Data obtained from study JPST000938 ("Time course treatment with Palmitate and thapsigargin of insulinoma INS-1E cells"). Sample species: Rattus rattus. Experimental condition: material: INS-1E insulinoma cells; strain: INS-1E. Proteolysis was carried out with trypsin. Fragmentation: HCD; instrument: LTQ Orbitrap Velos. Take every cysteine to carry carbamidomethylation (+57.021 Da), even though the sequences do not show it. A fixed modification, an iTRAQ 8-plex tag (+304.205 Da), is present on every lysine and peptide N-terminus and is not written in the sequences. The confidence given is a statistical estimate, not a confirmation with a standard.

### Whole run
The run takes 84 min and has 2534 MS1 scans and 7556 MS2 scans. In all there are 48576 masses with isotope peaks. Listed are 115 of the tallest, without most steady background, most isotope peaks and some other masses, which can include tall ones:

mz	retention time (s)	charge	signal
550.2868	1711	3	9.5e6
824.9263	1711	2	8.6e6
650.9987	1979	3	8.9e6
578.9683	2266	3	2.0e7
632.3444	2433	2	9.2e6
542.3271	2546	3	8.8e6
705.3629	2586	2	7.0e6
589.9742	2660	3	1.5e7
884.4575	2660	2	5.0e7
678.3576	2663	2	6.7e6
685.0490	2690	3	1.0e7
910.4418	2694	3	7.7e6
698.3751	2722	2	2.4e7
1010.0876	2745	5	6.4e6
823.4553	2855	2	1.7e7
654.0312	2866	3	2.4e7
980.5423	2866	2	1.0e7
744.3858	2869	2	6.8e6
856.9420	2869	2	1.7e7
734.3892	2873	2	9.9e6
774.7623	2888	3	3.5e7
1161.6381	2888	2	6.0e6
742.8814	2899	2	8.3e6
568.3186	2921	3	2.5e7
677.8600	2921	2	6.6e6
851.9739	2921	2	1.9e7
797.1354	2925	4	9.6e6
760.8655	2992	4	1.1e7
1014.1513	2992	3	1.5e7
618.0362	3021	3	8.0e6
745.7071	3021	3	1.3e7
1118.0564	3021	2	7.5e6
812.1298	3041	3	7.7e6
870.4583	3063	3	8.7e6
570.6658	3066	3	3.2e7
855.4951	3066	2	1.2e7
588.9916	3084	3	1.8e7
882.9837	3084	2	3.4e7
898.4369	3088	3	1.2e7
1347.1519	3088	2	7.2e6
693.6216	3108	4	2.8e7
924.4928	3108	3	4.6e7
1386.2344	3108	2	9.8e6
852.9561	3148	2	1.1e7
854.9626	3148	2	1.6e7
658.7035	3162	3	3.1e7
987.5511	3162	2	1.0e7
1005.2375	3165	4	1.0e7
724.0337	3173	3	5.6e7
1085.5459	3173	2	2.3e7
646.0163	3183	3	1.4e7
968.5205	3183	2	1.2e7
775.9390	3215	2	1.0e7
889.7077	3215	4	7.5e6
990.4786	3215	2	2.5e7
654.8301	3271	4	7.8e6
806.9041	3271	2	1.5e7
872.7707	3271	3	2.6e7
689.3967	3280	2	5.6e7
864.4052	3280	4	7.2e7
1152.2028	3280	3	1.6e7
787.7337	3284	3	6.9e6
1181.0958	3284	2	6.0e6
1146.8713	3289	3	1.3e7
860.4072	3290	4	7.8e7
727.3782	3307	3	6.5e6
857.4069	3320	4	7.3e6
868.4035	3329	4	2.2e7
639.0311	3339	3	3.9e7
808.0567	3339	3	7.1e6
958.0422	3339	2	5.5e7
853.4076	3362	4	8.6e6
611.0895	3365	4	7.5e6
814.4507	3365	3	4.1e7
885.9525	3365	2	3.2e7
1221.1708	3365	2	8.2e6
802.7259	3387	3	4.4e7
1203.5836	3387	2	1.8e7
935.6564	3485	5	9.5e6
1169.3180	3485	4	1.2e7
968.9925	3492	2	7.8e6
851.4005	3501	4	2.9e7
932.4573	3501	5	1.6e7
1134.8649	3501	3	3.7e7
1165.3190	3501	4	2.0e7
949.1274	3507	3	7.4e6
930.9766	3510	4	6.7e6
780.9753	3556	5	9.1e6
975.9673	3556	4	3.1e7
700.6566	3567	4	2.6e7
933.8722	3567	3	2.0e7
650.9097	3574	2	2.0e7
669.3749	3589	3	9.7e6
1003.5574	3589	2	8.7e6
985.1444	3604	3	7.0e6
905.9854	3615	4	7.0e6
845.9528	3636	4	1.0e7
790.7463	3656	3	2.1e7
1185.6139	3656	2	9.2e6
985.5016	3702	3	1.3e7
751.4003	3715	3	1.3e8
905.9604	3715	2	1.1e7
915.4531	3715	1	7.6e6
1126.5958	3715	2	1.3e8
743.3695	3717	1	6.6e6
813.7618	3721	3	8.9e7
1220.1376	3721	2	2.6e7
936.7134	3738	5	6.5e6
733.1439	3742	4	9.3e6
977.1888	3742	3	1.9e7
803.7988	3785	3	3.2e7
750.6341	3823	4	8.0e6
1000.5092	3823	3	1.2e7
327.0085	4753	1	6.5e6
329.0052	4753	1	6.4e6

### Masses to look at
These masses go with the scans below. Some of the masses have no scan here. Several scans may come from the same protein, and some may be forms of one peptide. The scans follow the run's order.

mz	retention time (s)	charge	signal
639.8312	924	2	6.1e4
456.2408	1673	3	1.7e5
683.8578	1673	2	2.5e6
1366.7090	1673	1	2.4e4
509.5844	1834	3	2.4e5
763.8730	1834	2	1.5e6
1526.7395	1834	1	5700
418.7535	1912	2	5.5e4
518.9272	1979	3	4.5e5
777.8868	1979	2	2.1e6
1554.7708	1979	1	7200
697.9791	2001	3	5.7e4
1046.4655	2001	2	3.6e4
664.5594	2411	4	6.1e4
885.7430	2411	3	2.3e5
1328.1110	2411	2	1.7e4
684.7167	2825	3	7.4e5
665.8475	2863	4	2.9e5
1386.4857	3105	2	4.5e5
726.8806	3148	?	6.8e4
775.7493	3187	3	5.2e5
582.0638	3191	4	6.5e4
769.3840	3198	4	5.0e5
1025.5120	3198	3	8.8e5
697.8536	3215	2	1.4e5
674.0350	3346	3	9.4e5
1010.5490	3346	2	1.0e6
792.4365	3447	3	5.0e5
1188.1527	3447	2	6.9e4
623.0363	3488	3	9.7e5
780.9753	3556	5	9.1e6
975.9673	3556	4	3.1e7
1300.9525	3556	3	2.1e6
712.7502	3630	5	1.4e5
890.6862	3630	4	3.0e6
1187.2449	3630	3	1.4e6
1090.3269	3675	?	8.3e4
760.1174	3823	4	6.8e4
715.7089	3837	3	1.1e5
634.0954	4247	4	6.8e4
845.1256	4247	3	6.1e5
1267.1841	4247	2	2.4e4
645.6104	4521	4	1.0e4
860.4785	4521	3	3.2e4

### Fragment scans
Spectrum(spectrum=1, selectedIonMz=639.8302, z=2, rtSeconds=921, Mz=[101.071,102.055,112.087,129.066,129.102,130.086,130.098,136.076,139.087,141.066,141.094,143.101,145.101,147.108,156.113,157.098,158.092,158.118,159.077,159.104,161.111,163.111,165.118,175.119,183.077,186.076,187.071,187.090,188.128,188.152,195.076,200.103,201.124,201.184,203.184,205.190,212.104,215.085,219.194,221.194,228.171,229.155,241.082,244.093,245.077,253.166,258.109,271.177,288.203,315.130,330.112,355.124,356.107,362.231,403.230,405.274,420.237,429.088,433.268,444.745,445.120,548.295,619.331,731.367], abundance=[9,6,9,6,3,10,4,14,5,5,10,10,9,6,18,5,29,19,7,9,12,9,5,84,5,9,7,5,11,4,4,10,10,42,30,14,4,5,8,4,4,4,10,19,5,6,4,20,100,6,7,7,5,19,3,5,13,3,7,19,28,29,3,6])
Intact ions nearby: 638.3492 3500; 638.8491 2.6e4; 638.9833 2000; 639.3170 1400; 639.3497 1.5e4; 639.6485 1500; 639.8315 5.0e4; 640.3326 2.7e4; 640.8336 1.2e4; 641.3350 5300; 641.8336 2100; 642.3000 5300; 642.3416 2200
Peptide call: GADAQEDLR
Posterior probability: 99%
Protein: Protein kinase C and casein kinase substrate in neurons protein 1 (Pacsin1, Q9Z0W5, Rattus norvegicus)
Identified fragments: 175.119 is y1; 288.203 is y2; 403.230 is y3; 731.367 is y6; 362.231 is b1; 433.268 is b2; 548.295 is b3; 619.331 is b4; 158.092 is y1-NH3; 271.177 is y2-NH3; 405.274 is a2; 258.109 is internal ADA; 315.130 is internal DAQ; 101.071 is immonium Q; 102.055 is immonium E; 112.087 is immonium R-NH3

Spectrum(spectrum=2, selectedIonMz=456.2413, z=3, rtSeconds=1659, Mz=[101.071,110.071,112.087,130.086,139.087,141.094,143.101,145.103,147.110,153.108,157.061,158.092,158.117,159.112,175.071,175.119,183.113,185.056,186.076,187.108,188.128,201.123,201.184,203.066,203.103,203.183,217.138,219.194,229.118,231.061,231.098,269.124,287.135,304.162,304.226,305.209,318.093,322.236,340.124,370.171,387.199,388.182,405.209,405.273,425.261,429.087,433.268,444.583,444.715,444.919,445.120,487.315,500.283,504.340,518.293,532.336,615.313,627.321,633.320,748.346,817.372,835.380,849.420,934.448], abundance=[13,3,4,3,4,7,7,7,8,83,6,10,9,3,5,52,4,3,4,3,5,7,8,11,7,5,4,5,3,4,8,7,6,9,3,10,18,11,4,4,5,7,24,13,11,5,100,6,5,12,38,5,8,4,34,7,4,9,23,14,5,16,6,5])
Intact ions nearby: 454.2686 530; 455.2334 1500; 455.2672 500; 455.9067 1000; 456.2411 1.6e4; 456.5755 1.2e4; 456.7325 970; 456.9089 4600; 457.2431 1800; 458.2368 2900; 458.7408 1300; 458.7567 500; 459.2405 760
Peptide call: QVSDDLTER
Posterior probability: 99%
Protein: Prohibitin 1 (Phb1, P67779, Rattus norvegicus)
Identified fragments: 175.119 is y1; 304.162 is y2; 405.209 is y3; 518.293 is y4; 633.320 is y5; 748.346 is y6; 835.380 is y7; 934.448 is y8; 433.268 is b1; 532.336 is b2; 849.420 is b5; 158.092 is y1-NH3; 287.135 is y2-NH3; 387.199 is y3-H2O; 388.182 is y3-NH3; 500.283 is y4-H2O; 615.313 is y5-H2O; 817.372 is y7-H2O; 405.273 is a1; 504.340 is a2; 159.112 is internal VS-CO; 175.071 is internal SD-CO; 185.056 is internal SD-H2O; 187.108 is internal VS; 201.123 is internal DL-CO; 203.066 is internal SD; 203.103 is internal TE-CO; 229.118 is internal DL; 231.061 is internal DD; 231.098 is internal TE; 318.093 is internal SDD; 101.071 is immonium Q; 112.087 is immonium R-NH3; 305.209 is intact tag

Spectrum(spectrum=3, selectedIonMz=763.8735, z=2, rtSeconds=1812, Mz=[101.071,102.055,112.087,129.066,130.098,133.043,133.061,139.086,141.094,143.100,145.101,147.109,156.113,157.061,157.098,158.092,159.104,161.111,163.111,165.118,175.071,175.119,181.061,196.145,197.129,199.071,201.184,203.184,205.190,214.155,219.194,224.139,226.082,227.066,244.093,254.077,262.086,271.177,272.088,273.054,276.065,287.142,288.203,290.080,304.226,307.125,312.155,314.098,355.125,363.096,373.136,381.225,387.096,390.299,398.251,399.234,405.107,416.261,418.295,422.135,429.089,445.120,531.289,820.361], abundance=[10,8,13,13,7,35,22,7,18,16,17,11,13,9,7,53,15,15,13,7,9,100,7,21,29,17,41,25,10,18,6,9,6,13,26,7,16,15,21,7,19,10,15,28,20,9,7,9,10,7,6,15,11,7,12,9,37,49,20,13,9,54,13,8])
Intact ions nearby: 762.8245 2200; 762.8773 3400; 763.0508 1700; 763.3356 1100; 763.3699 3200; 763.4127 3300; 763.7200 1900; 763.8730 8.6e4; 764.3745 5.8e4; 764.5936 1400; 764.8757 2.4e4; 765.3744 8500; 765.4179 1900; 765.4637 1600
Peptide call: LSSDCEDQIR
Posterior probability: 99%
Protein: Golgi apparatus protein 1 (Glg1, Q62638, Rattus norvegicus)
Identified fragments: 175.119 is y1; 288.203 is y2; 416.261 is y3; 531.289 is y4; 820.361 is y6; 418.295 is b1; 158.092 is y1-NH3; 271.177 is y2-NH3; 398.251 is y3-H2O; 399.234 is y3-NH3; 390.299 is a1; 355.125 is internal EDQ-H2O; 363.096 is internal SDC; 373.136 is internal EDQ; 387.096 is internal DCE-H2O; 405.107 is internal DCE; 101.071 is immonium Q; 102.055 is immonium E; 112.087 is immonium R-NH3; 133.043 is immonium C(cam)

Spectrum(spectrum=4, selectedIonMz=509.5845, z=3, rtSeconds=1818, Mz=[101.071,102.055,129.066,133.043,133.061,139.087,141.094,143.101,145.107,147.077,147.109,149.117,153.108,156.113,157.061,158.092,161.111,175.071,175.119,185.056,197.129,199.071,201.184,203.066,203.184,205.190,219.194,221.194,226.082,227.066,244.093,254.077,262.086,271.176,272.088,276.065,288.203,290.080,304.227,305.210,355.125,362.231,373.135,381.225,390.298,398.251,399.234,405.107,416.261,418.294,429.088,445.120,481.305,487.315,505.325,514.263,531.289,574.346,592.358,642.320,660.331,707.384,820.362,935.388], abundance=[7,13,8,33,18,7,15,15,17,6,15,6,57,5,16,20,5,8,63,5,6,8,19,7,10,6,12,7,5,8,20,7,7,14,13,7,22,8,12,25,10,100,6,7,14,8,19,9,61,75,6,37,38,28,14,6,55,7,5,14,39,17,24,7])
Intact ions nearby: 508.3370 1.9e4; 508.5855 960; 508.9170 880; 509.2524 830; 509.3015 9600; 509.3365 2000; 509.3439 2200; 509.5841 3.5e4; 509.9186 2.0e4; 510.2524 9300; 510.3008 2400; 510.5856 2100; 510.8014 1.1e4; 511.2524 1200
Same neutral mass as scan 3, at another charge and at about the same time. Recurring here: scan 3's b1, y1, y2, y3, y4 and y6.
Peptide call: LSSDCEDQIR
Posterior probability: 99%
Protein: Golgi apparatus protein 1 (Glg1, Q62638, Rattus norvegicus)
Identified fragments: 175.119 is y1; 288.203 is y2; 416.261 is y3; 531.289 is y4; 660.331 is y5; 820.362 is y6; 935.388 is y7; 418.294 is b1; 505.325 is b2; 592.358 is b3; 707.384 is b4; 158.092 is y1-NH3; 271.176 is y2-NH3; 398.251 is y3-H2O; 399.234 is y3-NH3; 514.263 is y4-NH3; 642.320 is y5-H2O; 487.315 is b2-H2O; 574.346 is b3-H2O; 390.298 is a1; 147.077 is internal SS-CO; 157.061 is internal SS-H2O; 175.071 is internal SS; 185.056 is internal SD-H2O; 203.066 is internal SD; 244.093 is internal DQ; 262.086 is internal CE-CO; 276.065 is internal DC; 290.080 is internal CE; 355.125 is internal EDQ-H2O; 373.135 is internal EDQ; 405.107 is internal DCE; 101.071 is immonium Q; 102.055 is immonium E; 133.043 is immonium C(cam); 305.210 is intact tag

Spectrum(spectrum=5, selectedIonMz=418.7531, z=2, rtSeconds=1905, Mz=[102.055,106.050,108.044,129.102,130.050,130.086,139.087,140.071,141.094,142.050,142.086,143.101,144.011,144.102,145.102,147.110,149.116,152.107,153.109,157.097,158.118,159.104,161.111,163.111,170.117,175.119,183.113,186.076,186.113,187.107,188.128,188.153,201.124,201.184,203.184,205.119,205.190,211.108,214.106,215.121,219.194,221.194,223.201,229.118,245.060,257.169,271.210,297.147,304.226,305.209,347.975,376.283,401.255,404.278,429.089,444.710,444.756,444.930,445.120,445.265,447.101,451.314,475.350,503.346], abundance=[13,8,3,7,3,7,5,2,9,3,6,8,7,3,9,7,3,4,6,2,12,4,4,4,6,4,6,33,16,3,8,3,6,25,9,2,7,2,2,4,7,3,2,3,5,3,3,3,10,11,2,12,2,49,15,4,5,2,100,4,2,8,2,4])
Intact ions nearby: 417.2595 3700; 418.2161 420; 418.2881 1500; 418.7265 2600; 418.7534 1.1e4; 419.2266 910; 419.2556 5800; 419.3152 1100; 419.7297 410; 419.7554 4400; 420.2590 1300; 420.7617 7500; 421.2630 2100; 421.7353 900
Peptide call: unknown

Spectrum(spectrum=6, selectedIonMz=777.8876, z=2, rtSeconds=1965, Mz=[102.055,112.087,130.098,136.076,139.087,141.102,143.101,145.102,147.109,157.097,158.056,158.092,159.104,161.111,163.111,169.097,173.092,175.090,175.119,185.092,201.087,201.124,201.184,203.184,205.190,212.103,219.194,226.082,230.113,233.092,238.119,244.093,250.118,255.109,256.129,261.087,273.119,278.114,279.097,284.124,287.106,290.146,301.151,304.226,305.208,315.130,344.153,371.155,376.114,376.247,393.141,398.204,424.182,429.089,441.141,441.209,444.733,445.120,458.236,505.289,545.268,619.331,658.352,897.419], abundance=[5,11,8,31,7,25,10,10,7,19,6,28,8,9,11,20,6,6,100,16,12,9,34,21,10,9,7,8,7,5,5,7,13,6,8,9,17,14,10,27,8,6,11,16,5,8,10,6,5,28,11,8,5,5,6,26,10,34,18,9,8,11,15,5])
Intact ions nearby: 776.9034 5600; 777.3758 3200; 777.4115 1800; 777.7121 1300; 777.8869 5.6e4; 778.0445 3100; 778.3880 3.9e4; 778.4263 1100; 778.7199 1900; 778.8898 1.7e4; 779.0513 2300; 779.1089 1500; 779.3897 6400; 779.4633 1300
Peptide call: AENYDISPADR
Posterior probability: 99%
Protein: Ubiquitin-like modifier-activating enzyme 1 (Uba1, Q5U300, Rattus norvegicus)
Identified fragments: 175.119 is y1; 290.146 is y2; 458.236 is y4; 545.268 is y5; 658.352 is y6; 376.247 is b1; 505.289 is b2; 619.331 is b3; 897.419 is b5; 158.092 is y1-NH3; 273.119 is y2-NH3; 344.153 is y3-NH3; 441.209 is y4-NH3; 238.119 is internal SPA-H2O; 256.129 is internal SPA; 284.124 is internal PAD; 371.155 is internal SPAD; 393.141 is internal NYD; 102.055 is immonium E; 112.087 is immonium R-NH3; 136.076 is immonium Y; 305.208 is intact tag

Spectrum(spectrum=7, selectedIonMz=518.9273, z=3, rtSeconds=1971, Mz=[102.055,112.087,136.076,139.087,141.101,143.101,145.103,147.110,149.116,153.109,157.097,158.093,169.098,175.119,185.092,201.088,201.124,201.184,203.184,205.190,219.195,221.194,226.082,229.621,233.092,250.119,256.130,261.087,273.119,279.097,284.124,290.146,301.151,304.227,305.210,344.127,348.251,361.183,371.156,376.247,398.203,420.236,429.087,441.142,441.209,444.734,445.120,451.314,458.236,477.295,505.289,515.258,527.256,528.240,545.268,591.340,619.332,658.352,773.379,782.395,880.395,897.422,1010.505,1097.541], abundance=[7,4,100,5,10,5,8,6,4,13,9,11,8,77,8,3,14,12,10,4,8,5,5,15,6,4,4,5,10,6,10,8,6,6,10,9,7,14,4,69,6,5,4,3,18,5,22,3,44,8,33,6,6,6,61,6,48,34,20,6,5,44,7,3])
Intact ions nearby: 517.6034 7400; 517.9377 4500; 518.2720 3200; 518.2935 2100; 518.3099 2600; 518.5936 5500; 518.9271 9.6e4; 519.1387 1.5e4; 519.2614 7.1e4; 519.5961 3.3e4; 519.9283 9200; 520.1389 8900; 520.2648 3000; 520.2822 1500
The same neutral mass as scan 6, in a different charge state and at about the same time. Recurring here: scan 6's b2, b3, b5, y1, y2, y4, y5 and y6.
Peptide call: AENYDISPADR
Posterior probability: 99%
Protein: Ubiquitin-like modifier-activating enzyme 1 (Uba1, Q5U300, Rattus norvegicus)
Identified fragments: 175.119 is y1; 290.146 is y2; 361.183 is y3; 458.236 is y4; 229.621 is y4++; 545.268 is y5; 658.352 is y6; 773.379 is y7; 376.247 is b1; 505.289 is b2; 619.332 is b3; 782.395 is b4; 897.422 is b5; 1010.505 is b6; 1097.541 is b7; 158.093 is y1-NH3; 273.119 is y2-NH3; 441.209 is y4-NH3; 527.256 is y5-H2O; 528.240 is y5-NH3; 880.395 is b5-NH3; 348.251 is a1; 477.295 is a2; 591.340 is a3; 141.101 is internal PA-CO; 157.097 is internal SP-CO; 169.098 is internal PA; 185.092 is internal SP; 201.124 is internal IS; 256.130 is internal SPA; 279.097 is internal YD; 284.124 is internal PAD; 371.156 is internal SPAD; 102.055 is immonium E; 112.087 is immonium R-NH3; 136.076 is immonium Y; 305.210 is intact tag

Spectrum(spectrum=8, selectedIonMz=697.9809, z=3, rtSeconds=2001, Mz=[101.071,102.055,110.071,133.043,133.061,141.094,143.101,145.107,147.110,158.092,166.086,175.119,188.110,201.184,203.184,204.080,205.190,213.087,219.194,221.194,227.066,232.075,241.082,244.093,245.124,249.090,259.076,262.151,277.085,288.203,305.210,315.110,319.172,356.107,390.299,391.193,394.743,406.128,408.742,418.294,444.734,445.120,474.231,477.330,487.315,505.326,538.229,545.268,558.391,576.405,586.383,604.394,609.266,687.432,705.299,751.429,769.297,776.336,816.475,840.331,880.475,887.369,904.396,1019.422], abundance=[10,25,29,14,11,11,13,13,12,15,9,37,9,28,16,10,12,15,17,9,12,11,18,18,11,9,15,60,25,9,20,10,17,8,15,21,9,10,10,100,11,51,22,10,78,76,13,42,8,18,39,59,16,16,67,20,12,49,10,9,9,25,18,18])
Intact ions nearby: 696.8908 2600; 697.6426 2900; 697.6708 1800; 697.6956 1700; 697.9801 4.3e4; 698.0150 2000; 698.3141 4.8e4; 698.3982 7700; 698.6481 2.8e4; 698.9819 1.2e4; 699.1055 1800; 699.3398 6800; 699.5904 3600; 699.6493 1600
Peptide call: LSVM[Oxidation]EEDQACAM[Oxidation]ESR
Posterior probability: 99%
Protein: ATP-binding cassette sub-family A member 2 (Abca2, Q9ESR9, Rattus norvegicus)
Identified fragments: 175.119 is y1; 262.151 is y2; 391.193 is y3; 538.229 is y4; 609.266 is y5; 769.297 is y6; 840.331 is y7; 418.294 is b1; 505.326 is b2; 604.394 is b3; 751.429 is b4; 880.475 is b5; 158.092 is y1-NH3; 245.124 is y2-NH3; 474.231 is y4-CH4SO; 545.268 is y5-CH4SO; 705.299 is y6-CH4SO; 776.336 is y7-CH4SO; 904.396 is y8-CH4SO; 1019.422 is y9-CH4SO; 487.315 is b2-H2O; 586.383 is b3-H2O; 687.432 is b4-CH4SO; 816.475 is b5-CH4SO; 390.299 is a1; 477.330 is a2; 576.405 is a3; 204.080 is internal AC-CO; 232.075 is internal AC; 244.093 is internal DQ; 249.090 is internal M[Oxidation]E-CO; 259.076 is internal M[Oxidation]E-H2O; 277.085 is internal M[Oxidation]E; 406.128 is internal M[Oxidation]EE; 101.071 is immonium Q; 102.055 is immonium E; 133.043 is immonium C(cam); 305.210 is intact tag

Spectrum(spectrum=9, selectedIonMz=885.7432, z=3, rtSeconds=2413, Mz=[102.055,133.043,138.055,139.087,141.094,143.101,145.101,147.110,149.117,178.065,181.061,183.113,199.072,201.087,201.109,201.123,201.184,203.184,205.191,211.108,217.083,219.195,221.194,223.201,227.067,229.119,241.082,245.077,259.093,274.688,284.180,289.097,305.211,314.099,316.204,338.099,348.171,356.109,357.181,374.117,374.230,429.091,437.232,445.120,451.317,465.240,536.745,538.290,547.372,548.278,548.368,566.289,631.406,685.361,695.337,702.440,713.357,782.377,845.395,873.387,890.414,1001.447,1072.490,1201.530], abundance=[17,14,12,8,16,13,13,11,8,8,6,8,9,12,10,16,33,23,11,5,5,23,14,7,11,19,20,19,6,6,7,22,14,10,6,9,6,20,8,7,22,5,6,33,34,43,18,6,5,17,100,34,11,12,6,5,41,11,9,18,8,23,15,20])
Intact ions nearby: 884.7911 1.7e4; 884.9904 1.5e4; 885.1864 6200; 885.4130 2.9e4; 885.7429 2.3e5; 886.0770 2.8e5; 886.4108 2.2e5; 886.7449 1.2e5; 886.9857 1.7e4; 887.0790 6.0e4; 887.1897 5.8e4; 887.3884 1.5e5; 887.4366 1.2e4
Peptide call: CTFCQAEVEEDESAM[Oxidation]PK
Posterior probability: 99%
Protein: General transcription factor IIE subunit 1 (Gtf2e1, A6IR94, Rattus norvegicus)
Identified fragments: 451.317 is y1; 548.368 is y2; 274.688 is y2++; 465.240 is b1; 566.289 is b2; 713.357 is b3; 873.387 is b4; 1001.447 is b5; 1072.490 is b6; 1201.530 is b7; 631.406 is y3-CH4SO; 702.440 is y4-CH4SO; 548.278 is b2-H2O; 538.290 is a2; 685.361 is a3; 845.395 is a4; 356.109 is internal EED-H2O; 374.117 is internal EED; 102.055 is immonium E; 133.043 is immonium C(cam); 305.211 is intact tag

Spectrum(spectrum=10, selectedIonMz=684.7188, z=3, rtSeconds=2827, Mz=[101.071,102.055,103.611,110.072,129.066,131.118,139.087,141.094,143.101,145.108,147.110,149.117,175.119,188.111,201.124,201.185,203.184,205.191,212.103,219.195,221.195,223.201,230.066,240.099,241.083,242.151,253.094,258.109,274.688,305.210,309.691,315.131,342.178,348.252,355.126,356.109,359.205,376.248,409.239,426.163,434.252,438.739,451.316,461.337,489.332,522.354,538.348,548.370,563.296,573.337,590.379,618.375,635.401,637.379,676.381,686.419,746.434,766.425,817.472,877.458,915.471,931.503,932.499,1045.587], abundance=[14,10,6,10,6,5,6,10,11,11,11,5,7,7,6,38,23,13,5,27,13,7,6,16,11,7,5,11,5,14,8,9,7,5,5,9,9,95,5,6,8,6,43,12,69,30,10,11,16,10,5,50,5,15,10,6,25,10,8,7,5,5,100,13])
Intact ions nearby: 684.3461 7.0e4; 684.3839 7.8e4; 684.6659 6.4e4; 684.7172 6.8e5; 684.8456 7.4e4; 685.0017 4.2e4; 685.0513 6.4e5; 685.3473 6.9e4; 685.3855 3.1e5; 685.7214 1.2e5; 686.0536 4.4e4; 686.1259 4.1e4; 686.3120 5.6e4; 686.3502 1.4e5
Peptide call: AIEQADLLQEDAK
Posterior probability: 99%
Protein: AP complex subunit sigma (Ap1s2, A0A8I5ZVG9, Rattus norvegicus)
Identified fragments: 451.316 is y1; 522.354 is y2; 637.379 is y3; 766.425 is y4; 376.248 is b1; 489.332 is b2; 618.375 is b3; 746.434 is b4; 817.472 is b5; 932.499 is b6; 1045.587 is b7; 877.458 is y5-NH3; 438.739 is y5-H2O++; 915.471 is b6-NH3; 348.252 is a1; 461.337 is a2; 590.379 is a3; 240.099 is internal EQ-H2O; 242.151 is internal LQ; 258.109 is internal EQ; 315.131 is internal QAD; 101.071 is immonium Q; 102.055 is immonium E; 305.210 is intact tag

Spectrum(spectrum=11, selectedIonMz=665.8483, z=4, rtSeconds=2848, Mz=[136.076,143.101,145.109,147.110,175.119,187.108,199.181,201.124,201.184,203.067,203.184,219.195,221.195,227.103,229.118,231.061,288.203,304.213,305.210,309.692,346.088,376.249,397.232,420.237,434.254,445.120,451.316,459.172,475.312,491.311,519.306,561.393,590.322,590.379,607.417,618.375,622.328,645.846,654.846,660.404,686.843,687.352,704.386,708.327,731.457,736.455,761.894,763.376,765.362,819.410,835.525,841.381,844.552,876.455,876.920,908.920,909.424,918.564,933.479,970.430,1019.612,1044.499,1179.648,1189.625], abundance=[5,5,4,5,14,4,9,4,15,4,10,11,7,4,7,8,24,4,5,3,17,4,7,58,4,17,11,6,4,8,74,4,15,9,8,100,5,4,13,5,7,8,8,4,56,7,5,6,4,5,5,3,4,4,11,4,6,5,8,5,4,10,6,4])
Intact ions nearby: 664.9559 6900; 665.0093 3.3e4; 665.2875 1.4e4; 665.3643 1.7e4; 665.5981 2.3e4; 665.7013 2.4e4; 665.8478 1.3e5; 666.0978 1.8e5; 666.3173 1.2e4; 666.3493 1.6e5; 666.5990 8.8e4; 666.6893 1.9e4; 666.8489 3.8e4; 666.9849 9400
Peptide call: DVVLIDDDVECTM[Oxidation]VEKR
Posterior probability: 99%
Protein: Protein kinase C delta type (Prkcd, P09215, Rattus norvegicus)
Identified fragments: 175.119 is y1; 607.417 is y2; 304.213 is y2++; 736.455 is y3; 835.525 is y4; 622.328 is y7++; 686.843 is y8++; 908.920 is y12++; 420.237 is b1; 519.306 is b2; 618.375 is b3; 731.457 is b4; 844.552 is b5; 1189.625 is b8; 918.564 is y5-CH4SO; 1019.612 is y6-CH4SO; 1179.648 is y7-CH4SO; 590.322 is y7-CH4SO++; 654.846 is y8-CH4SO++; 876.920 is y12-CH4SO++; 491.311 is a2; 590.379 is a3; 201.124 is internal ID-CO; 203.067 is internal DD-CO; 229.118 is internal ID; 231.061 is internal DD; 346.088 is internal DDD; 459.172 is internal IDDD; 305.210 is intact tag; 687.352 is y8++ iso1; 909.424 is y12++ iso1

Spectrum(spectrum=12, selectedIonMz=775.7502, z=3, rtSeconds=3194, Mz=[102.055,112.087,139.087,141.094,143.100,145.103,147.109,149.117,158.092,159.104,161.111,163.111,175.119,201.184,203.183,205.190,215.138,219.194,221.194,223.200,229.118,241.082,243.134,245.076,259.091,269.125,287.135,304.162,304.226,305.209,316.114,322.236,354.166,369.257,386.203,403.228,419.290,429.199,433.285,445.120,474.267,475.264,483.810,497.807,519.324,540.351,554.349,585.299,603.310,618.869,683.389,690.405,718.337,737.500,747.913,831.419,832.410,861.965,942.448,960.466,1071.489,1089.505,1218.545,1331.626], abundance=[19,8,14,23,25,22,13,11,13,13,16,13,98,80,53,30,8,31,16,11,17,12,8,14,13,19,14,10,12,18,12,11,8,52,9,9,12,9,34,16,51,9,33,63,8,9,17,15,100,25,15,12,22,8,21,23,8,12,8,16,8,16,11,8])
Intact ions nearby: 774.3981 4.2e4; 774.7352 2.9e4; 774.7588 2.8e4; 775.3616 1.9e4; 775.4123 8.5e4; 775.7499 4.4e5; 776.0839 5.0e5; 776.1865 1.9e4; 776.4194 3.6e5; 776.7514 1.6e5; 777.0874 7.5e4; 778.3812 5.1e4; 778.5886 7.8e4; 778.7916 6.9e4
Peptide call: KQELEEELDEAVER
Posterior probability: 99%
Protein: Neuroendocrine convertase 2 (Pcsk2, P28841, Rattus norvegicus)
Identified fragments: 175.119 is y1; 304.162 is y2; 403.228 is y3; 474.267 is y4; 603.310 is y5; 718.337 is y6; 831.419 is y7; 960.466 is y8; 1089.505 is y9; 1218.545 is y10; 1331.626 is y11; 737.500 is b1; 369.257 is b1++; 433.285 is b2++; 497.807 is b3++; 554.349 is b4++; 618.869 is b5++; 683.389 is b6++; 747.913 is b7++; 861.965 is b9++; 158.092 is y1-NH3; 287.135 is y2-NH3; 386.203 is y3-NH3; 229.118 is y4-NH3++; 585.299 is y5-H2O; 942.448 is y8-H2O; 1071.489 is y9-H2O; 215.138 is internal EL-CO; 241.082 is internal EE-H2O; 243.134 is internal EL; 245.076 is internal DE; 259.091 is internal EE; 316.114 is internal DEA; 429.199 is internal LDEA; 102.055 is immonium E; 112.087 is immonium R-NH3; 305.209 is intact tag; 475.264 is y4 iso1; 832.410 is y7 iso1

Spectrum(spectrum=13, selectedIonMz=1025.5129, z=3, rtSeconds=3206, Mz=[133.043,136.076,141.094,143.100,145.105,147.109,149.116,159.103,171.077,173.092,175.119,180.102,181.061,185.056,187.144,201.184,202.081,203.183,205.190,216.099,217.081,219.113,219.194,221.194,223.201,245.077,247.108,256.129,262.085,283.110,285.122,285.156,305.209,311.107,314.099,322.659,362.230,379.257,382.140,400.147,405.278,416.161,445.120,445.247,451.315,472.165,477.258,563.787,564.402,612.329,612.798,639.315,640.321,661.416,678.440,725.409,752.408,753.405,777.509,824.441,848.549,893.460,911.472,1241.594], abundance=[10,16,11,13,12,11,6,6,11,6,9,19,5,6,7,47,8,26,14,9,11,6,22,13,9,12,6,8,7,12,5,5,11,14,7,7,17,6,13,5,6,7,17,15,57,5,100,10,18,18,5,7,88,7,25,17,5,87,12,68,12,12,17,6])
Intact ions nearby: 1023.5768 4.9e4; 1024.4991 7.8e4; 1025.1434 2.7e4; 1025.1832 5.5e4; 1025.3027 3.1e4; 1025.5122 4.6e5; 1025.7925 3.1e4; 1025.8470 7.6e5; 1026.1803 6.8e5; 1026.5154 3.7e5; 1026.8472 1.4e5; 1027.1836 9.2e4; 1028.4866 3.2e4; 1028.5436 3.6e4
Peptide call: GDYIASNTDECTATLM[Oxidation]YAVNLK
Posterior probability: 99%
Protein: Endosome-lysosome associated apoptosis and autophagy regulator 1 (Elapor1, F1MAB2, Rattus norvegicus)
Identified fragments: 451.315 is y1; 564.402 is y2; 678.440 is y3; 777.509 is y4; 848.549 is y5; 362.230 is b1; 477.258 is b2; 640.321 is b3; 753.405 is b4; 824.441 is b5; 911.472 is b6; 1241.594 is b9; 661.416 is y3-NH3; 893.460 is b6-H2O; 612.329 is a3; 725.409 is a4; 173.092 is internal TA; 202.081 is internal SN; 216.099 is internal NT; 217.081 is internal TD; 245.077 is internal DE; 262.085 is internal CT; 283.110 is internal M[Oxidation]Y-CO; 285.156 is internal AVN; 311.107 is internal M[Oxidation]Y; 382.140 is internal M[Oxidation]YA; 133.043 is immonium C(cam); 136.076 is immonium Y; 305.209 is intact tag

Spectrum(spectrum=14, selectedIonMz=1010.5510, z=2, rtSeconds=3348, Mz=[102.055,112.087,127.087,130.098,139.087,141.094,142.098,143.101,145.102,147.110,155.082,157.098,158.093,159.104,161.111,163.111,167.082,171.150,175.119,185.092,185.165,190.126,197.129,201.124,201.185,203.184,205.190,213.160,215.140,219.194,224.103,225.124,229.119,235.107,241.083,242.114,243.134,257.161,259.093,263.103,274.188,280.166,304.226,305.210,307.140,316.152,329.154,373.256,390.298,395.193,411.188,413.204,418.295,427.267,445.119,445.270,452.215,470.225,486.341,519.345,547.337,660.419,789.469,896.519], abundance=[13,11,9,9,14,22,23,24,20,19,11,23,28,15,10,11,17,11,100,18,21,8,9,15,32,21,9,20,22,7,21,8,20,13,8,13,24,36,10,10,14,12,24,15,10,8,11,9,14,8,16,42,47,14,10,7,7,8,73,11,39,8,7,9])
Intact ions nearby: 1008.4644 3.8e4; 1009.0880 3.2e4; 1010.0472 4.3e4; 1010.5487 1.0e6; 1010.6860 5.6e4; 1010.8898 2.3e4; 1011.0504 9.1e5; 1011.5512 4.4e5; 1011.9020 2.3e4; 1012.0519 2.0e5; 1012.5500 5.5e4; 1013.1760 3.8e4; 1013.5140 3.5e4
Peptide call: IELEEM[Oxidation]GPSLDLVVR
Posterior probability: 99%
Protein: Ribosome production factor 2 homolog (Rpf2, A0A8I5ZMX0, Rattus norvegicus)
Identified fragments: 175.119 is y1; 274.188 is y2; 373.256 is y3; 486.341 is y4; 418.295 is b1; 547.337 is b2; 660.419 is b3; 789.469 is b4; 158.093 is y1-NH3; 257.161 is y2-NH3; 390.298 is a1; 519.345 is a2; 224.103 is internal GPS-H2O; 242.114 is internal GPS; 316.152 is internal SLD; 413.204 is internal PSLD; 102.055 is immonium E; 112.087 is immonium R-NH3; 305.210 is intact tag

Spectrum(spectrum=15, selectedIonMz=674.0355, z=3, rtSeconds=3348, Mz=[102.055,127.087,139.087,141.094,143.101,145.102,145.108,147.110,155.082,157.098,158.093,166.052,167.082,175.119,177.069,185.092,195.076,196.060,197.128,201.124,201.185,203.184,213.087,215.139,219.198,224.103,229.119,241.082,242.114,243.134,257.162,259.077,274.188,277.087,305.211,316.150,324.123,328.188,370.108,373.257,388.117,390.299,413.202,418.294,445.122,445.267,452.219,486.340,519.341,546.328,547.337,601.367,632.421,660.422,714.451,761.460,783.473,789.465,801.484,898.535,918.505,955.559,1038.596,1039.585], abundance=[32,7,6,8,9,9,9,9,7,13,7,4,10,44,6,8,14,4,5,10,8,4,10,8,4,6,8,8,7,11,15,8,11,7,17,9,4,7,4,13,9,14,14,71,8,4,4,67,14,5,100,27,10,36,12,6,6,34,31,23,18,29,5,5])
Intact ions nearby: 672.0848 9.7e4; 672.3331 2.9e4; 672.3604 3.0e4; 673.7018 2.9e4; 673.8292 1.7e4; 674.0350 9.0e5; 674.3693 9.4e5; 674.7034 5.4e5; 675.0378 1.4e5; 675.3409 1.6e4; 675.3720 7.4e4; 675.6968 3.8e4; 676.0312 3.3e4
Same neutral mass as scan 14, in a different charge state and at about the same time. Recurring here: that scan's b1, b2, b3, b4, y1, y2, y3 and y4.
Peptide call: IELEEM[Oxidation]GPSLDLVVR
Posterior probability: 99%
Protein: Ribosome production factor 2 homolog (Rpf2, A0A8I5ZMX0, Rattus norvegicus)
Identified fragments: 175.119 is y1; 274.188 is y2; 373.257 is y3; 486.340 is y4; 601.367 is y5; 714.451 is y6; 801.484 is y7; 898.535 is y8; 955.559 is y9; 418.294 is b1; 547.337 is b2; 660.422 is b3; 789.465 is b4; 918.505 is b5; 158.093 is y1-NH3; 257.162 is y2-NH3; 783.473 is y7-H2O; 1038.596 is y10-CH4SO; 390.299 is a1; 519.341 is a2; 632.421 is a3; 127.087 is internal GP-CO; 155.082 is internal GP; 157.098 is internal PS-CO; 167.082 is internal PS-H2O; 185.092 is internal PS; 201.124 is internal SL; 215.139 is internal EL-CO; 224.103 is internal GPS-H2O; 229.119 is internal LD; 242.114 is internal GPS; 243.134 is internal EL; 259.077 is internal EM[Oxidation]-H2O; 277.087 is internal EM[Oxidation]; 316.150 is internal SLD; 328.188 is internal DLV; 413.202 is internal PSLD; 102.055 is immonium E; 305.211 is intact tag; 1039.585 is y10-CH4SO iso1

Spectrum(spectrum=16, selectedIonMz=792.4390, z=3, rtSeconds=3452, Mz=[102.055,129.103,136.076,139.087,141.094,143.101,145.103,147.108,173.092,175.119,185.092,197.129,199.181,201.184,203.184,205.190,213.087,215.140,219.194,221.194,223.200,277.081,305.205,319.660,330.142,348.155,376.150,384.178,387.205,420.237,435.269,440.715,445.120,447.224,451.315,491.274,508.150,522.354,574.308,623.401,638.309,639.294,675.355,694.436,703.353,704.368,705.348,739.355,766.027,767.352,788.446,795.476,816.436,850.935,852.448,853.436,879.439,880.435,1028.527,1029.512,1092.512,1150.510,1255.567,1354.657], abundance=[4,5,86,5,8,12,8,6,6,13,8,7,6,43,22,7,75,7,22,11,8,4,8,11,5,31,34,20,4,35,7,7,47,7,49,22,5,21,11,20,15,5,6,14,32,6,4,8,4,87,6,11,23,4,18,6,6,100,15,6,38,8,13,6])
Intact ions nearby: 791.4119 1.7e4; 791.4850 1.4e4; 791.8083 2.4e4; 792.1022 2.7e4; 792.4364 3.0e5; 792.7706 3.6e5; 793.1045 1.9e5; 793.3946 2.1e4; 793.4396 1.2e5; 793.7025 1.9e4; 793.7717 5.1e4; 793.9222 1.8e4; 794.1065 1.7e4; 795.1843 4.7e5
Peptide call: DAM[Oxidation]ELPDYVLLTATAK
Posterior probability: 99%
Protein: PPFIA binding protein 1 (Ppfibp1, A0A8I6ATF2, Rattus norvegicus)
Identified fragments: 451.315 is y1; 522.354 is y2; 623.401 is y3; 694.436 is y4; 795.476 is y5; 420.237 is b1; 491.274 is b2; 638.309 is b3; 767.352 is b4; 880.435 is b5; 1092.512 is b7; 1255.567 is b8; 574.308 is b3-CH4SO; 703.353 is b4-CH4SO; 816.436 is b5-CH4SO; 1028.527 is b7-CH4SO; 739.355 is a4; 852.448 is a5; 173.092 is internal TA; 185.092 is internal PD-CO; 197.129 is internal LT-H2O; 213.087 is internal PD; 215.140 is internal LT; 277.081 is internal M[Oxidation]E; 376.150 is internal PDY; 102.055 is immonium E; 136.076 is immonium Y; 704.368 is b4-CH4SO iso1

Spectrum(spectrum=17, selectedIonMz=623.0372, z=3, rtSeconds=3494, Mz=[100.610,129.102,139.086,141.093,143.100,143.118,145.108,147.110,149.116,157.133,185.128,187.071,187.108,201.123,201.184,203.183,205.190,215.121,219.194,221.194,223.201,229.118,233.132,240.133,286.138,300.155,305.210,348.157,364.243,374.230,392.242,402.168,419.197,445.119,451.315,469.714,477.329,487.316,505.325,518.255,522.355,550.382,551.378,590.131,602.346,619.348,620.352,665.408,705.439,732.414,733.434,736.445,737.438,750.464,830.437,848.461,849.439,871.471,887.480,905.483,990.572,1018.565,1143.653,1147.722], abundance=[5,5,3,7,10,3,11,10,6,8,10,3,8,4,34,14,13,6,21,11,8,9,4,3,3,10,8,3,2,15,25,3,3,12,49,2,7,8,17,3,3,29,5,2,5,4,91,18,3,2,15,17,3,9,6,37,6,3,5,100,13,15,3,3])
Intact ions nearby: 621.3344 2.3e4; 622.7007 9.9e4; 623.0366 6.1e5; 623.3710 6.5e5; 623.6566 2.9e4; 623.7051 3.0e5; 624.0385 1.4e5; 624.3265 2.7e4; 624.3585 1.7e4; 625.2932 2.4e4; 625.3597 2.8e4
Peptide call: SLDLDGIIADVK
Posterior probability: 99%
Protein: Keratin, type II cytoskeletal 7 (Krt7, A6KCP5, Rattus norvegicus) (or a close relative)
Identified fragments: 451.315 is y1; 550.382 is y2; 665.408 is y3; 736.445 is y4; 392.242 is b1; 505.325 is b2; 620.352 is b3; 733.434 is b4; 848.461 is b5; 905.483 is b6; 1018.565 is b7; 487.316 is b2-H2O; 602.346 is b3-H2O; 887.480 is b6-H2O; 364.243 is a1; 477.329 is a2; 705.439 is a4; 990.572 is a7; 157.133 is internal IA-CO; 185.128 is internal IA; 187.071 is internal AD; 201.123 is internal LD-CO; 229.118 is internal LD; 286.138 is internal LDG; 300.155 is internal IAD; 305.210 is intact tag; 551.378 is y2 iso1; 737.438 is y4 iso1

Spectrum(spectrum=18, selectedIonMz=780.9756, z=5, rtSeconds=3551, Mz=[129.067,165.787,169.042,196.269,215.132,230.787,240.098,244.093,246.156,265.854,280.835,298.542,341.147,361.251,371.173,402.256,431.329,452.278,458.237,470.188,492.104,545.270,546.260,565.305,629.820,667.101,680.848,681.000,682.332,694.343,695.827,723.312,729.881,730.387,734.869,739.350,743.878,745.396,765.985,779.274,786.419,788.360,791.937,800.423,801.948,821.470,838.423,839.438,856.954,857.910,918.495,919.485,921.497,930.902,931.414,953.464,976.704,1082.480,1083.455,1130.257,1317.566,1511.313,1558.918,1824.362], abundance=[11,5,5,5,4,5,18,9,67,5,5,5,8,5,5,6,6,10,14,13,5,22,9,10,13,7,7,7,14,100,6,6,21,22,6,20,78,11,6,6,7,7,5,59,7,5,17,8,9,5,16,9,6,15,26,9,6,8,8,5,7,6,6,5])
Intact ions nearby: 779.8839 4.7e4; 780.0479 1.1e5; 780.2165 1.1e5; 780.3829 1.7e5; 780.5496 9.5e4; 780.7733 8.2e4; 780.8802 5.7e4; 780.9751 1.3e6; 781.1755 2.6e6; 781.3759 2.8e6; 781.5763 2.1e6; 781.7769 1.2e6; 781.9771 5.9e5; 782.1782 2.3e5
Peptide call: FLSEHPGGEEVLLEQAGADATESFEDVGHSPDAR
Posterior probability: 99%
Protein: Cytochrome b5 type B (Cyb5b, P04166, Rattus norvegicus)
Identified fragments: 246.156 is y2; 458.237 is y4; 545.270 is y5; 682.332 is y6; 739.350 is y7; 838.423 is y8; 953.464 is y9; 1082.480 is y10; 723.312 is y13++; 930.902 is y18++; 452.278 is b1; 918.495 is b5; 565.305 is b8++; 629.820 is b9++; 694.343 is b10++; 743.878 is b11++; 800.423 is b12++; 856.954 is b13++; 921.497 is b14++; 734.869 is b11-H2O++; 129.067 is internal AG; 244.093 is internal GGE; 341.147 is internal PGGE; 470.188 is internal PGGEE; 839.438 is y8 iso1; 919.485 is b5 iso1; 931.414 is y18++ iso1

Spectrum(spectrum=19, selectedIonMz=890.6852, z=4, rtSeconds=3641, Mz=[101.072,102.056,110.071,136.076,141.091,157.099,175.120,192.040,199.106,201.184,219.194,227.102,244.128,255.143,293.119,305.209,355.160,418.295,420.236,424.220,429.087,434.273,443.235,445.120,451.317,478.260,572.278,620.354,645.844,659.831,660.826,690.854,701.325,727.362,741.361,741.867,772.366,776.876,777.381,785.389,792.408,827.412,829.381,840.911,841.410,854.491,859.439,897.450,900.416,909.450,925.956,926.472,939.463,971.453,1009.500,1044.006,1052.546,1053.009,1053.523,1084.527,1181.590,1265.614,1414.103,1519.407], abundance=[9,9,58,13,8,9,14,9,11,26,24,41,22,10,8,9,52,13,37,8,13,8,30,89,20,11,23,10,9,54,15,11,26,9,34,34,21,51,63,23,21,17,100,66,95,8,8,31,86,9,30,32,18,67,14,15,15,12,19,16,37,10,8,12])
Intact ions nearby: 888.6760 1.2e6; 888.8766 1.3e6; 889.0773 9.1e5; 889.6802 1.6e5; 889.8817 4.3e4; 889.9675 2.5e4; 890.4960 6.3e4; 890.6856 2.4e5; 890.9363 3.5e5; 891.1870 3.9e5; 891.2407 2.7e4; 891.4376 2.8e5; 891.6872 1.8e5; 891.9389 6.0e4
Peptide call: DSLGDFIEHYAQLGPSSPEQLAAGAEEGGGPR
Posterior probability: 99%
Protein: Transcriptional regulator protein Pur-beta (Purb, Q68A21, Rattus norvegicus)
Identified fragments: 175.120 is y1; 443.235 is y5; 572.278 is y6; 701.325 is y7; 772.366 is y8; 829.381 is y9; 900.416 is y10; 971.453 is y11; 1084.527 is y12; 420.236 is b1; 620.354 is b3; 792.408 is b5; 939.463 is b6; 1052.546 is b7; 1181.590 is b8; 659.831 is b9++; 741.361 is b10++; 776.876 is b11++; 840.911 is b12++; 897.450 is b13++; 925.956 is b14++; 255.143 is y2-NH3; 1009.500 is b16-NH3++; 1053.009 is b17-NH3++; 199.106 is internal PE-CO; 227.102 is internal PE; 355.160 is internal PEQ; 101.072 is immonium Q; 102.056 is immonium E; 110.071 is immonium H; 136.076 is immonium Y; 305.209 is intact tag; 741.867 is b10++ iso1; 777.381 is b11++ iso1; 841.410 is b12++ iso1; 926.472 is b14++ iso1; 1053.523 is b17-NH3++ iso1

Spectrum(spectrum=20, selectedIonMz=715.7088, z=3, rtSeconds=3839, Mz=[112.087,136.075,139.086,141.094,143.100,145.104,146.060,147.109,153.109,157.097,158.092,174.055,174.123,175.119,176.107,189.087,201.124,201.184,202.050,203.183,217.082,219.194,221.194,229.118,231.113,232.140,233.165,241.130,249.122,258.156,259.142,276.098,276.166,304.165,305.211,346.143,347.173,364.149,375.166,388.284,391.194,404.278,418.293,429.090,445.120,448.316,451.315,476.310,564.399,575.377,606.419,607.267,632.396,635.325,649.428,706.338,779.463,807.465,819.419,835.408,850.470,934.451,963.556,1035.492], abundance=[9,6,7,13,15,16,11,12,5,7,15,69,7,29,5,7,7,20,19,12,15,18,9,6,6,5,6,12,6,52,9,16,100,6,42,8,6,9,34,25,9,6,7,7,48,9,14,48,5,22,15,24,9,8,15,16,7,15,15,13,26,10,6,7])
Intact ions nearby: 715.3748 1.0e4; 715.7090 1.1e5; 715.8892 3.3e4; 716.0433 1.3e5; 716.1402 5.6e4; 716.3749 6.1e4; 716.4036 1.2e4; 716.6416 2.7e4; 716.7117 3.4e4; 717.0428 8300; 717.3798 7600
Peptide call: no peptide assigned

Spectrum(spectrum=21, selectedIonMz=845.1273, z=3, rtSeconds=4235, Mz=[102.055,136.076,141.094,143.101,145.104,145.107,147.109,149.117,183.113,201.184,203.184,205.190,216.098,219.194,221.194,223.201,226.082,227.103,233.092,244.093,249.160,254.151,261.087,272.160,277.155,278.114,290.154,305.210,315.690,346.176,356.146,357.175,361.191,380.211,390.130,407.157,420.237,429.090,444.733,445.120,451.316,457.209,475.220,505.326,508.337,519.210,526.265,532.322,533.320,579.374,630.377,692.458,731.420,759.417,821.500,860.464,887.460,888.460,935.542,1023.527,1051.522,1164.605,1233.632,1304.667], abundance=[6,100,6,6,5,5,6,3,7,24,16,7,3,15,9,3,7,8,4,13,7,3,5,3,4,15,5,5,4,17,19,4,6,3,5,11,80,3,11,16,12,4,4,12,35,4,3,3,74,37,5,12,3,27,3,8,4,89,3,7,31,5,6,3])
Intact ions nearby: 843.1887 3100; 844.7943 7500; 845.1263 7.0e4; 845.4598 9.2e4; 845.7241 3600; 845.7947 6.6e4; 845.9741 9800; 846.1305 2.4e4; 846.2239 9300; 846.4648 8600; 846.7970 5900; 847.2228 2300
Peptide call: DLPEEYLSAIYNEIAGK
Posterior probability: 99%
Protein: Brefeldin A-inhibited guanine nucleotide-exchange protein 1 (Arfgef1, D4A631, Rattus norvegicus)
Identified fragments: 451.316 is y1; 508.337 is y2; 579.374 is y3; 692.458 is y4; 821.500 is y5; 935.542 is y6; 420.237 is b1; 533.320 is b2; 630.377 is b3; 759.417 is b4; 888.460 is b5; 1051.522 is b6; 1164.605 is b7; 1233.632 is b8-H2O; 1304.667 is b9-H2O; 505.326 is a2; 731.420 is a4; 860.464 is a5; 1023.527 is a6; 216.098 is internal NE-CO; 226.082 is internal NE-H2O; 227.103 is internal PE; 244.093 is internal NE; 249.160 is internal YL-CO; 254.151 is internal LSA-H2O; 272.160 is internal LSA; 277.155 is internal YL; 278.114 is internal YN; 356.146 is internal PEE; 357.175 is internal NEI; 407.157 is internal YNE; 519.210 is internal PEEY; 102.055 is immonium E; 136.076 is immonium Y; 305.210 is intact tag

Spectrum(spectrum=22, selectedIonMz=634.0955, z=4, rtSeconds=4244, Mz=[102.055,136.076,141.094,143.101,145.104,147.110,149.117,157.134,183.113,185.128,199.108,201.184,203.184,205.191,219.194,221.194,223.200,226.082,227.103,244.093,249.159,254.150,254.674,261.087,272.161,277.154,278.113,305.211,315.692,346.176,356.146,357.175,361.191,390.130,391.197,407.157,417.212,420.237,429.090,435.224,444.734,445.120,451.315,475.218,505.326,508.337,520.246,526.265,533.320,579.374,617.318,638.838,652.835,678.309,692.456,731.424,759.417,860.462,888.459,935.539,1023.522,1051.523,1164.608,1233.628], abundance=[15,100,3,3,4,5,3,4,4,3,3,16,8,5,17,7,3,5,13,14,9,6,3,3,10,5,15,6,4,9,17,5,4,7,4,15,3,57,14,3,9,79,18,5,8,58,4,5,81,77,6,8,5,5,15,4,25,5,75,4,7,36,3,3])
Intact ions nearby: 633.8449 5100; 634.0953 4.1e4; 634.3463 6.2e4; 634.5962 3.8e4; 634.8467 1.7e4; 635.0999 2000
The same neutral mass as scan 21, at another charge and at about the same time. Shared peaks include that scan's b5, b6, b7, y1, y2, y3, y4 and y6.
Peptide call: DLPEEYLSAIYNEIAGK
Posterior probability: 99%
Protein: Brefeldin A-inhibited guanine nucleotide-exchange protein 1 (Arfgef1, D4A631, Rattus norvegicus)
Identified fragments: 451.315 is y1; 508.337 is y2; 254.674 is y2++; 579.374 is y3; 692.456 is y4; 935.539 is y6; 420.237 is b1; 533.320 is b2; 759.417 is b4; 888.459 is b5; 1051.523 is b6; 1164.608 is b7; 1233.628 is b8-H2O; 505.326 is a2; 731.424 is a4; 860.462 is a5; 1023.522 is a6; 157.134 is internal AI-CO; 185.128 is internal AI; 199.108 is internal PE-CO; 226.082 is internal NE-H2O; 227.103 is internal PE; 244.093 is internal NE; 249.159 is internal YL-CO; 254.150 is internal LSA-H2O; 272.161 is internal LSA; 277.154 is internal YL; 278.113 is internal YN; 356.146 is internal PEE; 357.175 is internal NEI; 391.197 is internal IYN; 407.157 is internal YNE; 435.224 is internal YLSA; 102.055 is immonium E; 136.076 is immonium Y; 305.211 is intact tag

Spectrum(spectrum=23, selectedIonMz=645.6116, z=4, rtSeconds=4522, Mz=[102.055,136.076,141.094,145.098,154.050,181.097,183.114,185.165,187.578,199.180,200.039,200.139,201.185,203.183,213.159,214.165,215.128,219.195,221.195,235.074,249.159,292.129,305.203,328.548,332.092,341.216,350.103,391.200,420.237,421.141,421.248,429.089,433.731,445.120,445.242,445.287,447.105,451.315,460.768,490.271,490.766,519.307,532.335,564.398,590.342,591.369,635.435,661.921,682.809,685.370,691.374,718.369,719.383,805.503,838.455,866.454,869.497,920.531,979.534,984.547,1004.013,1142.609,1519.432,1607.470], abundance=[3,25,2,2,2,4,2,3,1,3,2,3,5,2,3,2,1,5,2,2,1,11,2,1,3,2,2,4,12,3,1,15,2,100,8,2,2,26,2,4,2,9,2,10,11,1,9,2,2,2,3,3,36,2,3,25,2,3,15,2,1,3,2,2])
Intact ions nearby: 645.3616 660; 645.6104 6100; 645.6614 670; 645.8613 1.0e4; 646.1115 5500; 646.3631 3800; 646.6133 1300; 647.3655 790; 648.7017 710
Peptide call: DVAEFLYQVLIDSM[Oxidation]ALK
Posterior probability: 99%
Protein: Signal recognition particle receptor subunit beta (Srprb, Q4FZX7, Rattus norvegicus)
Identified fragments: 451.315 is y1; 564.398 is y2; 635.435 is y3; 869.497 is y5; 420.237 is b1; 519.307 is b2; 590.342 is b3; 719.383 is b4; 866.454 is b5; 979.534 is b6; 805.503 is y5-CH4SO; 920.531 is y6-CH4SO; 838.455 is a5; 185.165 is internal VL-CO; 213.159 is internal VL; 235.074 is internal SM[Oxidation]; 292.129 is internal YQ; 332.092 is internal DSM[Oxidation]-H2O; 341.216 is internal QVL; 350.103 is internal DSM[Oxidation]; 391.200 is internal YQV; 421.141 is internal DSM[Oxidation]A; 102.055 is immonium E; 136.076 is immonium Y; 421.248 is b1 iso1

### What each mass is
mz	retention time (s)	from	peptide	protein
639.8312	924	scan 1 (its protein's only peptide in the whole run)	GADAQEDLR	Pacsin1 (rests on one peptide)
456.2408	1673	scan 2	QVSDDLTER	Phb1
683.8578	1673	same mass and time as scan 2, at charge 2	QVSDDLTER	Phb1
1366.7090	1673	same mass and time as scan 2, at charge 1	QVSDDLTER	Phb1
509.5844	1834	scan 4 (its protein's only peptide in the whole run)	LSSDCEDQIR	Glg1 (rests on one peptide)
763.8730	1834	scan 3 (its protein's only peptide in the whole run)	LSSDCEDQIR	Glg1 (rests on one peptide)
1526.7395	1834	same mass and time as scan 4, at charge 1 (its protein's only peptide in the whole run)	LSSDCEDQIR	Glg1 (rests on one peptide)
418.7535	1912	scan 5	unlabelled	-
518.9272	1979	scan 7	AENYDISPADR	Uba1
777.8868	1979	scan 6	AENYDISPADR	Uba1
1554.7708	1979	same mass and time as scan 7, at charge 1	AENYDISPADR	Uba1
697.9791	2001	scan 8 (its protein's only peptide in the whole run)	LSVM[Oxidation]EEDQACAM[Oxidation]ESR	Abca2 (rests on one peptide)
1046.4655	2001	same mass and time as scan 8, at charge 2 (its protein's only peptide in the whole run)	LSVM[Oxidation]EEDQACAM[Oxidation]ESR	Abca2 (rests on one peptide)
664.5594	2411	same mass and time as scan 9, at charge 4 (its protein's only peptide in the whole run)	CTFCQAEVEEDESAM[Oxidation]PK	Gtf2e1 (rests on one peptide)
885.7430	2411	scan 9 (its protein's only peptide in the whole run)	CTFCQAEVEEDESAM[Oxidation]PK	Gtf2e1 (rests on one peptide)
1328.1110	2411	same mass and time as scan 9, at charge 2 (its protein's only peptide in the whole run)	CTFCQAEVEEDESAM[Oxidation]PK	Gtf2e1 (rests on one peptide)
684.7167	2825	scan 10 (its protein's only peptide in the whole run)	AIEQADLLQEDAK	Ap1s2 (rests on one peptide)
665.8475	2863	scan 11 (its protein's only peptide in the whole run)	DVVLIDDDVECTM[Oxidation]VEKR	Prkcd (rests on one peptide)
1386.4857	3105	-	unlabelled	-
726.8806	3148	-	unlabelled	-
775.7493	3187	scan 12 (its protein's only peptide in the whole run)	KQELEEELDEAVER	Pcsk2 (rests on one peptide)
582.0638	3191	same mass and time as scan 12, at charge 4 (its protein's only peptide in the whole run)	KQELEEELDEAVER	Pcsk2 (rests on one peptide)
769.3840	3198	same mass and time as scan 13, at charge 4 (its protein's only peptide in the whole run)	GDYIASNTDECTATLM[Oxidation]YAVNLK	Elapor1 (rests on one peptide)
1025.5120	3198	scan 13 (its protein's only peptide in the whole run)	GDYIASNTDECTATLM[Oxidation]YAVNLK	Elapor1 (rests on one peptide)
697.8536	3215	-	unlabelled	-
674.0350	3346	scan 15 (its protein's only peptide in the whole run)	IELEEM[Oxidation]GPSLDLVVR	Rpf2 (rests on one peptide)
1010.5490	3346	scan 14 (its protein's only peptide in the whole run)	IELEEM[Oxidation]GPSLDLVVR	Rpf2 (rests on one peptide)
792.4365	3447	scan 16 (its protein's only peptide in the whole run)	DAM[Oxidation]ELPDYVLLTATAK	Ppfibp1 (rests on one peptide)
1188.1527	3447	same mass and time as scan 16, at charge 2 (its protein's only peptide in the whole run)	DAM[Oxidation]ELPDYVLLTATAK	Ppfibp1 (rests on one peptide)
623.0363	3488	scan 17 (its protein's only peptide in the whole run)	SLDLDGIIADVK	Krt7 (or a close relative) (rests on one peptide)
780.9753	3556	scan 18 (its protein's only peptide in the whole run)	FLSEHPGGEEVLLEQAGADATESFEDVGHSPDAR	Cyb5b (rests on one peptide)
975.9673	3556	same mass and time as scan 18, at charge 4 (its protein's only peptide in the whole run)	FLSEHPGGEEVLLEQAGADATESFEDVGHSPDAR	Cyb5b (rests on one peptide)
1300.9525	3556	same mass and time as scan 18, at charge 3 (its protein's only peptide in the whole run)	FLSEHPGGEEVLLEQAGADATESFEDVGHSPDAR	Cyb5b (rests on one peptide)
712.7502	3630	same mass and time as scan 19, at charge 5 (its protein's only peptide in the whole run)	DSLGDFIEHYAQLGPSSPEQLAAGAEEGGGPR	Purb (rests on one peptide)
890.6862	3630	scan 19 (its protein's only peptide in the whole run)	DSLGDFIEHYAQLGPSSPEQLAAGAEEGGGPR	Purb (rests on one peptide)
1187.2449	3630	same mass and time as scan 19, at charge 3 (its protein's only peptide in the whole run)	DSLGDFIEHYAQLGPSSPEQLAAGAEEGGGPR	Purb (rests on one peptide)
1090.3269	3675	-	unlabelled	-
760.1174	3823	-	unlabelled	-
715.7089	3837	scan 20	unlabelled	-
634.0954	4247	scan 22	DLPEEYLSAIYNEIAGK	Arfgef1
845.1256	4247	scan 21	DLPEEYLSAIYNEIAGK	Arfgef1
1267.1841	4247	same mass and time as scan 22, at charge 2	DLPEEYLSAIYNEIAGK	Arfgef1
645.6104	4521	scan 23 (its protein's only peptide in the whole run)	DVAEFLYQVLIDSM[Oxidation]ALK	Srprb (rests on one peptide)
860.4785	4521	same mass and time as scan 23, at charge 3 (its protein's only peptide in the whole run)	DVAEFLYQVLIDSM[Oxidation]ALK	Srprb (rests on one peptide)